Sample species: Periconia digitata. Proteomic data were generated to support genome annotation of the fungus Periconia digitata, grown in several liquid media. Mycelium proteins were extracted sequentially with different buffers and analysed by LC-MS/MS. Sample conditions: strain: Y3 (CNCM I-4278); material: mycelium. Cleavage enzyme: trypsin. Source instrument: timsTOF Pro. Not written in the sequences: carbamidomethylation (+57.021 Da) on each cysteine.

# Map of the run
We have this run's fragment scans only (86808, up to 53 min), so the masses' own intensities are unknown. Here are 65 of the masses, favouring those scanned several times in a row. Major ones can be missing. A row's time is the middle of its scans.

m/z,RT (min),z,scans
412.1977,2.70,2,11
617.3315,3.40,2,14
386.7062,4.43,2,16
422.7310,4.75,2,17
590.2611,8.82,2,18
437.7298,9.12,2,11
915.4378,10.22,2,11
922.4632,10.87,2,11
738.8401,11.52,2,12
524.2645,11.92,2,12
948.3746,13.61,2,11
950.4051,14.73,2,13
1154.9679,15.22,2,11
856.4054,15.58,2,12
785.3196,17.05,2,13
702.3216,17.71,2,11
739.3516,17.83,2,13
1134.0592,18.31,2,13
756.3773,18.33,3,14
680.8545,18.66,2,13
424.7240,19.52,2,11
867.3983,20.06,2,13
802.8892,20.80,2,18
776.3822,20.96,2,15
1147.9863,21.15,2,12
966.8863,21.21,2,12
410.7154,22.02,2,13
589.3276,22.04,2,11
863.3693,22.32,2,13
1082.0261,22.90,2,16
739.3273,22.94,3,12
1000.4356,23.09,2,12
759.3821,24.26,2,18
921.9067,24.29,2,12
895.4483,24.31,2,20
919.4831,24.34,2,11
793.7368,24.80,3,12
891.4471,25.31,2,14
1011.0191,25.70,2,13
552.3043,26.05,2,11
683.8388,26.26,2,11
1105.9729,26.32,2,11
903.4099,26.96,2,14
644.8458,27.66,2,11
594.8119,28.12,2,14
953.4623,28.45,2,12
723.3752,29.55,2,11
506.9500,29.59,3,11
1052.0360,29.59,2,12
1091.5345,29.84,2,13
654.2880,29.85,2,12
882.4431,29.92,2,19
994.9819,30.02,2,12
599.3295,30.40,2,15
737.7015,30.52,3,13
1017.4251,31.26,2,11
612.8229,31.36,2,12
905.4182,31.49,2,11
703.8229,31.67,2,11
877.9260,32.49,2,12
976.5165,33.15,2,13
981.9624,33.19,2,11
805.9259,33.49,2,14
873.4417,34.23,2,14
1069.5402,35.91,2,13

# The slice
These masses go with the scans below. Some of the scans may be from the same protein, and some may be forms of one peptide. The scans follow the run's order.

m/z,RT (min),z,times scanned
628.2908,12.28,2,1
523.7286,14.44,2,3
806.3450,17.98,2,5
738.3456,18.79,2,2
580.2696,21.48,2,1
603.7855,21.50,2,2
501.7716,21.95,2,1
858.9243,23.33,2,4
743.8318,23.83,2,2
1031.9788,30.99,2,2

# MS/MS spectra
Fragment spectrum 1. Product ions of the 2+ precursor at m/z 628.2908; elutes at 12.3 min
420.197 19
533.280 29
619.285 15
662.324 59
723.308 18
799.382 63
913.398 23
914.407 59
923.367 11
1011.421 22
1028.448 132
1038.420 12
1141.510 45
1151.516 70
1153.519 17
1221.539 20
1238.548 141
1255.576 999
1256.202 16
Suggested sequence: NLNDHELMNR (confident, 99%)
Source protein: RRM domain-containing protein (PDIGIT_LOCUS8165, A0A9W4XKL8)
Peak labels: y(3) +MNR 420.197, y(4) +L 533.280, y(5) +E 662.324, y(6) +H 799.382, y(7) +D 914.407, y(8) +N 1028.448, y(8)-NH3 1011.421, prec-H2O^2 619.285, prec 1255.576

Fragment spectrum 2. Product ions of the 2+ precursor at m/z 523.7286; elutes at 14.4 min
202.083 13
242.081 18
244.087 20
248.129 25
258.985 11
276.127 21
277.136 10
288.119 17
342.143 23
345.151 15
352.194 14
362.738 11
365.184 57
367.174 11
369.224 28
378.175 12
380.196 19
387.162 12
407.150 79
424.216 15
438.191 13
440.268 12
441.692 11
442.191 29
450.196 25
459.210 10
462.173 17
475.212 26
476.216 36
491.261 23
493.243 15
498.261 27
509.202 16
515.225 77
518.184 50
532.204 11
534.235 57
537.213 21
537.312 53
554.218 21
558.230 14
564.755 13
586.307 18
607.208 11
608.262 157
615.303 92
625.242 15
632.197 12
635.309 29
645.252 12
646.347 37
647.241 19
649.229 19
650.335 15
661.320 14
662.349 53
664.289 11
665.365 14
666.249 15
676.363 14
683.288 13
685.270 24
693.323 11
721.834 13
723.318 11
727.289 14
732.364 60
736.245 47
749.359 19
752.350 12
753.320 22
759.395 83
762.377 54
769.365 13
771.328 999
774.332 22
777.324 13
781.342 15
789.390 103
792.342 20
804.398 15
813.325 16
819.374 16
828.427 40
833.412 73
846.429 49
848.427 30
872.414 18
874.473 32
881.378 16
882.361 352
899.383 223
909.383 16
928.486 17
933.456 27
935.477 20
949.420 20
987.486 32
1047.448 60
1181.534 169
Suggested sequence: FQYDQMSK (confident, 99%)
Source protein: Alpha-soluble NSF attachment protein (PDIGIT_LOCUS1619, A0A9W4U270)
Peak labels: y(3) +MSK 365.184, y(4) +Q 493.243, y(5) +D 608.262, y(6) +Y 771.328, y(7) +Q 899.383, y(7)^2 450.196, b(2) +FQ 276.127, b(4) +YD 554.218, b(6) +QM 813.325, y(4)-NH3 476.216, y(6)-H2O 753.320, y(7)-H2O 881.378, y(7)-NH3 882.361, y(7)-NH3^2 441.692, prec-NH3^2 515.225, internal QYD 407.150

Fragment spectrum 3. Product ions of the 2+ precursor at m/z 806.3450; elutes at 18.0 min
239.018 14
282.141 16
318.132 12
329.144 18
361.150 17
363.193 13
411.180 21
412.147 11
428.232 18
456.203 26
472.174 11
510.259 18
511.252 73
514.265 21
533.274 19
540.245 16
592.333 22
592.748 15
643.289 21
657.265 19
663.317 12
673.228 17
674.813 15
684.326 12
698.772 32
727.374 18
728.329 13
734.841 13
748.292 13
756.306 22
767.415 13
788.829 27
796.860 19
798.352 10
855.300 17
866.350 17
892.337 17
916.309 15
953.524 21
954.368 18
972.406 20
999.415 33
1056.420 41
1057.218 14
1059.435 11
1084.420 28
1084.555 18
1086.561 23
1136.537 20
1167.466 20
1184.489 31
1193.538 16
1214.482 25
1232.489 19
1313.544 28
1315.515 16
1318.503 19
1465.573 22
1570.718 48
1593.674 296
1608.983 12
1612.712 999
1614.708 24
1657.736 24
Suggested sequence: QAVEQGDQDMFSEK (probable, 90%)
Source protein: Alpha-soluble NSF attachment protein (PDIGIT_LOCUS1619, A0A9W4U270)
Peak labels: y(3) +SEK 363.193, y(4) +F 510.259, y(8) 999.415, y(9) +G 1056.420, y(10) +Q 1184.489, y(10)^2 592.748, y(11) +E 1313.544, y(11)^2 657.265, b(7) 728.329, b(13) 1465.573, y(10)-NH3 1167.466, b(3)-NH3 282.141, b(4)-NH3 411.180, b(9)-NH3 954.368, b(10)-H2O 1084.420, b(11)-NH3 1232.489

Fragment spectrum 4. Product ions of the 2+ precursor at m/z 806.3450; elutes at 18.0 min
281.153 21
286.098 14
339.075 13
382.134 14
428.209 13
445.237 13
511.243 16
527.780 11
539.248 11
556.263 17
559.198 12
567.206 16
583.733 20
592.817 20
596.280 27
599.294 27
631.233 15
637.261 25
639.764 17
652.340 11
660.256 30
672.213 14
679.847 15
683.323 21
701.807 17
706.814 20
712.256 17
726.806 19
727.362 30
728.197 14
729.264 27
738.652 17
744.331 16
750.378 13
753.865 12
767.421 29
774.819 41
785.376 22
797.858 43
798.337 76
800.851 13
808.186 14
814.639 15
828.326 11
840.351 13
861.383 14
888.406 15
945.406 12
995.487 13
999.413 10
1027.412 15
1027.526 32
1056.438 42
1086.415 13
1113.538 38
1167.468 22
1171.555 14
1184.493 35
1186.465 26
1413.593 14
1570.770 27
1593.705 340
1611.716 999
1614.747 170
Same precursor as scan 3 and at about the same time. The peaks in common include scan 3's y(8), y(9) and y(10).
Suggested sequence: QAVEQGDQDMFSEK (likely, 80%) or none of these (unlikely, 20%)
Source protein: Alpha-soluble NSF attachment protein (PDIGIT_LOCUS1619, A0A9W4U270), if the peptide is right
Peak labels: y(8) 999.413, y(9) +G 1056.438, y(10) +Q 1184.493, y(12)^2 +VE 706.814, b(4) 428.209, b(5) +Q 556.263, y(10)-NH3 1167.468, y(10)-H2O^2 583.733, b(5)-NH3 539.248

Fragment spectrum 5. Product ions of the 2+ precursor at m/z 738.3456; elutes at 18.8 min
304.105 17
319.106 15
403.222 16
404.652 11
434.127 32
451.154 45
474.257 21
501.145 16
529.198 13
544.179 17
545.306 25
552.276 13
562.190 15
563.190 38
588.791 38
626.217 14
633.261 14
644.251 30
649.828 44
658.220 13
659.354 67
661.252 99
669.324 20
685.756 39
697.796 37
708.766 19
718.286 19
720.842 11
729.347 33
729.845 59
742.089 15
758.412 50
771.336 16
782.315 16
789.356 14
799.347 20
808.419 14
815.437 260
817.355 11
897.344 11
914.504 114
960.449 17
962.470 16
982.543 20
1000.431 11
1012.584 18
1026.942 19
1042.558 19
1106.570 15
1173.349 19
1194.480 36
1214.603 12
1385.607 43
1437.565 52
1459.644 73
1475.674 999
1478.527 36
Suggested sequence: CTGDQVGVNAALDR (confident, 99%)
Source protein: Alpha-soluble NSF attachment protein (PDIGIT_LOCUS1619, A0A9W4U270)
Peak labels: y(3) +LDR 403.222, y(5) +AA 545.306, y(6) +N 659.354, y(7) +V 758.412, y(8) +G 815.437, y(9) +V 914.504, y(10) +Q 1042.558, y(12) +GD 1214.603, b(3) +CTG 319.106, b(4) +D 434.127, b(5) +Q 562.190, b(6) +V 661.252, b(7) +G 718.286, b(8) +V 817.355, y(13)-NH3^2 649.828, b(5)-H2O 544.179, b(8)-H2O 799.347, a(6) 633.261, a(8) 789.356, prec-H2O^2 729.347, prec-NH3^2 729.845

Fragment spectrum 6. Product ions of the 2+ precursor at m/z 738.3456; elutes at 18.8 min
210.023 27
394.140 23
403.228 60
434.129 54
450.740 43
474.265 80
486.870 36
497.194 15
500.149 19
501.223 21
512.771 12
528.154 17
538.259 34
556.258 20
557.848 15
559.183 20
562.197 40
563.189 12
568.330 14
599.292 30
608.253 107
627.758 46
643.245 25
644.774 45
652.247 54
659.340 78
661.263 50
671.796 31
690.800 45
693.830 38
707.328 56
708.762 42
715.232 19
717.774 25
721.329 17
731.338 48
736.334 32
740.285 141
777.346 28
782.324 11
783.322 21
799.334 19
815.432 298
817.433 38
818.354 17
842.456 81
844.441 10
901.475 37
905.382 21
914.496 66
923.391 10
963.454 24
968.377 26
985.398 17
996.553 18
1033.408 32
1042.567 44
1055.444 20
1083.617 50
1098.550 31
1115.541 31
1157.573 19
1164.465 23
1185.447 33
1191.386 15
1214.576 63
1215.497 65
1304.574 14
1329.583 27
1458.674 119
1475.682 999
Same precursor as scan 5 and at about the same time. Recurring here: that scan's b(4), b(5), b(6), y(3), y(6), y(8), y(9) and y(10).
Suggested sequence: CTGDQVGVNAALDR (confident, 99%)
Source protein: Alpha-soluble NSF attachment protein (PDIGIT_LOCUS1619, A0A9W4U270)
Peak labels: y(3) +LDR 403.228, y(4) +A 474.265, y(6) +NA 659.340, y(8) +GV 815.432, y(9) +V 914.496, y(10) +Q 1042.567, y(11) +D 1157.573, b(4) 434.129, b(5) +Q 562.197, b(6) +V 661.263, y(10)-H2O^2 512.771, y(12)-NH3^2 599.292, b(6)-H2O 643.245, b(8)-H2O 799.334, b(10)-NH3 985.398, b(11)-H2O 1055.444, prec 1475.682

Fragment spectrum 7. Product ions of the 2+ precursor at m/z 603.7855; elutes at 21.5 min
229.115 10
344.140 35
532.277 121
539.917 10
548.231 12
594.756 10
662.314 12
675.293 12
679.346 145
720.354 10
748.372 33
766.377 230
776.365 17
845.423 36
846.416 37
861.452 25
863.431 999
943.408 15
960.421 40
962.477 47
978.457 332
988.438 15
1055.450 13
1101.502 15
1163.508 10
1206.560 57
Suggested sequence: DLDPSFTQQR (confident, 99%)
Source protein: Alpha-soluble NSF attachment protein (PDIGIT_LOCUS1619, A0A9W4U270)
Peak labels: y(4) 532.277, y(5) +F 679.346, y(6) +S 766.377, y(7) +P 863.431, y(8) +D 978.457, b(2) +DL 229.115, b(3) +D 344.140, b(6) +PSF 675.293, y(5)-NH3 662.314, y(6)-H2O 748.372, y(7)-H2O 845.423, prec 1206.560

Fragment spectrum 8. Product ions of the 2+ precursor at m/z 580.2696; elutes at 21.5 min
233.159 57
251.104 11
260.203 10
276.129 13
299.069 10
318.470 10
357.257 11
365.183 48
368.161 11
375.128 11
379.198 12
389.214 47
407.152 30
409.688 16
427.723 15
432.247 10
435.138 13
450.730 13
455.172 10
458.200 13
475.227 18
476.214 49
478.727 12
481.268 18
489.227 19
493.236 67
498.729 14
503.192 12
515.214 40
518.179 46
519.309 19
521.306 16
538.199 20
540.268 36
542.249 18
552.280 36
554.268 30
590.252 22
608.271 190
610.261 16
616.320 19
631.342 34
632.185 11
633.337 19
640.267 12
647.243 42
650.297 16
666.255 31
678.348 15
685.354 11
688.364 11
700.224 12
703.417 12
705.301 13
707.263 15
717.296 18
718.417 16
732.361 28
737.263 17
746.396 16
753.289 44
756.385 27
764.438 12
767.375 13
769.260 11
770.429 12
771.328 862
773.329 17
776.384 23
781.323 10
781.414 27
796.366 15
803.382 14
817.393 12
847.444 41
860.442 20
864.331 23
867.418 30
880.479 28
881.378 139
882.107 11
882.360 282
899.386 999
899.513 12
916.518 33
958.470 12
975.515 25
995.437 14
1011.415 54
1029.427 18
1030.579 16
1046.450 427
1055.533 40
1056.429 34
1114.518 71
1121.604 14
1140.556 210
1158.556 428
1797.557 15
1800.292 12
Relative to scan 2, this peptide measures about 113.08 Da heavier. Shared peaks include scan 2's y(3), y(4), y(5), y(6) and y(7). Moved by the same mass: scan 2's b(2) to 389.214 (b(3) here).
Suggested sequence: LFQYDQMSK (confident, 99%)
Source protein: Alpha-soluble NSF attachment protein (PDIGIT_LOCUS1619, A0A9W4U270)
Peak labels: y(3) +MSK 365.183, y(4) +Q 493.236, y(5) +D 608.271, y(6) +Y 771.328, y(7) +Q 899.386, y(8) +F 1046.450, b(3) +LFQ 389.214, b(4) +Y 552.280, y(4)-H2O 475.227, y(4)-NH3 476.214, y(5)-H2O 590.252, y(7)-H2O 881.378, y(7)-NH3 882.360, y(8)-NH3 1029.427, y(8)-NH3^2 515.214, b(8)-H2O 995.437, a(2) 233.159, internal DQM 375.128, internal QYD 407.152

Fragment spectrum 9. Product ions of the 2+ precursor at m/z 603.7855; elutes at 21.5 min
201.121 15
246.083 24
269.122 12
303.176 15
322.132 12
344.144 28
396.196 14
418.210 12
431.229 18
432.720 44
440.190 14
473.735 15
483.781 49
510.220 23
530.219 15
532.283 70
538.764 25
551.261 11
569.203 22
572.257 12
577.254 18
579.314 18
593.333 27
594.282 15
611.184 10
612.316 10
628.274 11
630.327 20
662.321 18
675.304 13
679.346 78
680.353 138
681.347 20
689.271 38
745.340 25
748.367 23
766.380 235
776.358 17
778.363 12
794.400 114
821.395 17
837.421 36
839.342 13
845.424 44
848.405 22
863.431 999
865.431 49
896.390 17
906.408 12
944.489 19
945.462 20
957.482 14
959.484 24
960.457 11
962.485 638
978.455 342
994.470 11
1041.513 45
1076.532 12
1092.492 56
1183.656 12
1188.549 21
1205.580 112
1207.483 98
Same precursor as scan 7 and at about the same time. Shared peaks include that scan's b(3), b(6), y(4), y(5), y(6), y(7) and y(8).
Suggested sequence: DLDPSFTQQR (confident, 99%)
Source protein: Alpha-soluble NSF attachment protein (PDIGIT_LOCUS1619, A0A9W4U270)
Peak labels: y(2) +QR 303.176, y(3) +Q 431.229, y(4) +T 532.283, y(5) +F 679.346, y(6) +S 766.380, y(7) +P 863.431, y(8) +D 978.455, b(3) +DLD 344.144, b(6) +PSF 675.304, b(7) +T 776.358, y(5)-NH3 662.321, y(6)-H2O 748.367, y(7)-H2O 845.424, y(8)-H2O 960.457, b(5)-H2O 510.220, a(2) 201.121

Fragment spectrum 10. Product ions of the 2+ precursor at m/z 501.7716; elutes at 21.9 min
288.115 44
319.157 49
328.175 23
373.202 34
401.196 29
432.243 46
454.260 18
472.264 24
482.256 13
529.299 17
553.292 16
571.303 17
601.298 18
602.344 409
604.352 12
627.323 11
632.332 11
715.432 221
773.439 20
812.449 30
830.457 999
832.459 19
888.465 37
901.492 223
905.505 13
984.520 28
Suggested sequence: TADLVALDGK (confident, 99%)
Source protein: Alpha-soluble NSF attachment protein (PDIGIT_LOCUS1619, A0A9W4U270)
Peak labels: y(3) +DGK 319.157, y(4) +L 432.243, y(6) +VA 602.344, y(7) +L 715.432, y(8) +D 830.457, y(9) +A 901.492, b(3) +TAD 288.115, b(4) +L 401.196, b(6) +VA 571.303, y(8)-H2O 812.449, b(5)-H2O 482.256, b(6)-H2O 553.292, a(4) 373.202

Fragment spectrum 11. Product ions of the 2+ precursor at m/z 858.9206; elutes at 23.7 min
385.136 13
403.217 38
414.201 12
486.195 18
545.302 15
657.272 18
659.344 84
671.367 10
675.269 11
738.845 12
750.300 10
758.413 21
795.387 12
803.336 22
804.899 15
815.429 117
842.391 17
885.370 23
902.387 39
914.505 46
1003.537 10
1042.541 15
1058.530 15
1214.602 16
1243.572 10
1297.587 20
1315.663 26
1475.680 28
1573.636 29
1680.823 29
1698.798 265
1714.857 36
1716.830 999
Relative to scan 5, this peptide measures about 241.15 Da heavier. Shared peaks include scan 5's y(5), y(6), y(7), y(8), y(9) and y(12). Moved by the same mass: scan 5's b(4) to 675.269 (b(6) here), b(5) to 803.336 (b(7) here), b(6) to 902.387 (b(8) here).
Suggested sequence: QLCTGDQVGVNAALDR (confident, 99%)
Source protein: Alpha-soluble NSF attachment protein (PDIGIT_LOCUS1619, A0A9W4U270)
Peak labels: y(5) 545.302, y(6) +N 659.344, y(7) +V 758.413, y(8) +G 815.429, y(9) +V 914.505, y(12) +GDQ 1214.602, y(13) +T 1315.663, y(14) +C 1475.680, b(6) 675.269, b(7) +Q 803.336, b(8) +V 902.387, b(12) 1243.572, b(4)-NH3 486.195, b(6)-H2O 657.272, b(8)-NH3 885.370, b(13)-NH3 1297.587, prec 1716.830

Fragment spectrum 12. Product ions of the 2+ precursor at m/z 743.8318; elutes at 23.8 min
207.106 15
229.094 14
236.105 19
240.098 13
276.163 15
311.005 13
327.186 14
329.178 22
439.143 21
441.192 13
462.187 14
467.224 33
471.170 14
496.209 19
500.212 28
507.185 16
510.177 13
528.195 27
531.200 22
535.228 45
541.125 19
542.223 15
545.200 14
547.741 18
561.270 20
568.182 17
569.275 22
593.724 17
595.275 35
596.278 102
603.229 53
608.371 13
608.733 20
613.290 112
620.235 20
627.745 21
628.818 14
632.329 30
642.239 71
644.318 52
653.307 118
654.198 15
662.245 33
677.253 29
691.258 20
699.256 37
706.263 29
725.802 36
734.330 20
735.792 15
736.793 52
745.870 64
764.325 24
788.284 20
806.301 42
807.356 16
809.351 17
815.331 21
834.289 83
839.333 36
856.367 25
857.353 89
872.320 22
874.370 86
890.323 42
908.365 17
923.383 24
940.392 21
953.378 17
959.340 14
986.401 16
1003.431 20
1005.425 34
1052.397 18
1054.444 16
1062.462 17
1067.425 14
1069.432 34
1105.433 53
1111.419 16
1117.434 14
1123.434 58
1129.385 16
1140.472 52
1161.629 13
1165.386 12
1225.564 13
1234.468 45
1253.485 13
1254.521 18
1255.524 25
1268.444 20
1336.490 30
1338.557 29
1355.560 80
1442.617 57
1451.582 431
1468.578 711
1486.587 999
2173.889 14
Suggested sequence: QQLNEPDDEANTL (confident, 99%)
Source protein: Alpha-soluble NSF attachment protein (PDIGIT_LOCUS1619, A0A9W4U270)
Peak labels: y(8) 874.370, b(5) 613.290, b(8) +PDD 940.392, b(9) +E 1069.432, b(10) +A 1140.472, b(11) +N 1254.521, b(12) +T 1355.560, y(3)-H2O 329.178, y(8)-H2O 856.367, y(8)-NH3 857.353, b(2)-NH3 240.098, b(4)-NH3 467.224, b(5)-H2O 595.275, b(7)-H2O 807.356, b(9)-NH3 1052.397, b(10)-NH3 1123.434, b(11)+i 1255.524

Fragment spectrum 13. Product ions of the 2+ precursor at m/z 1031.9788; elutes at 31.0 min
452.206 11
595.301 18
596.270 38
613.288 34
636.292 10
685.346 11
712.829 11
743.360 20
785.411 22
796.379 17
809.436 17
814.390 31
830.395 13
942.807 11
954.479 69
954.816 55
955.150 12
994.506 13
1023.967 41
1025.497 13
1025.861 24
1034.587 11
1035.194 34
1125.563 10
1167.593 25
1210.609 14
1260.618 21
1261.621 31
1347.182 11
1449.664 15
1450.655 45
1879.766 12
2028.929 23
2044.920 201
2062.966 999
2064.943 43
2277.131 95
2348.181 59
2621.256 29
Suggested sequence: QQLNEPDDEANTLTEAFK (possible, 60%) or none of these (possible, 40%)
Source protein: Alpha-soluble NSF attachment protein (PDIGIT_LOCUS1619, A0A9W4U270), if the peptide is right
Peak labels: y(5) 595.301, y(7) +TL 809.436, y(9) +AN 994.506, y(13) 1450.655, b(5) 613.288, b(5)-NH3 596.270

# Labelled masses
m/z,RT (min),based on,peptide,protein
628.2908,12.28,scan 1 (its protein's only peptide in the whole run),NLNDHELMNR,RRM domain-containing protein (A0A9W4XKL8) (rests on one peptide)
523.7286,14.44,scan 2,FQYDQMSK,Alpha-soluble NSF attachment protein (A0A9W4U270)
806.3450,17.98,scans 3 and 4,QAVEQGDQDMFSEK,Alpha-soluble NSF attachment protein (A0A9W4U270)
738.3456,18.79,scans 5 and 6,CTGDQVGVNAALDR,Alpha-soluble NSF attachment protein (A0A9W4U270)
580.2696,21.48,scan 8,LFQYDQMSK,Alpha-soluble NSF attachment protein (A0A9W4U270)
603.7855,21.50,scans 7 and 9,DLDPSFTQQR,Alpha-soluble NSF attachment protein (A0A9W4U270)
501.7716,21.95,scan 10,TADLVALDGK,Alpha-soluble NSF attachment protein (A0A9W4U270)
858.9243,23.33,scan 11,QLCTGDQVGVNAALDR,Alpha-soluble NSF attachment protein (A0A9W4U270)
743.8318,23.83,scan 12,QQLNEPDDEANTL,Alpha-soluble NSF attachment protein (A0A9W4U270)
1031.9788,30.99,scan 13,QQLNEPDDEANTLTEAFK (uncertain),"Alpha-soluble NSF attachment protein (A0A9W4U270), if the peptide is right"

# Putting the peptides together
- Scans 2, 3, 5, 6, 7, 8, 9, 10, 11 and 12: 8 peptides of Alpha-soluble NSF attachment protein (PDIGIT_LOCUS1619, A0A9W4U270). These scans cover residues 69-81, 164-173, 210-225, 228-237 and 247-269 of its 293 residues. Scans 4 and 13 may belong here too.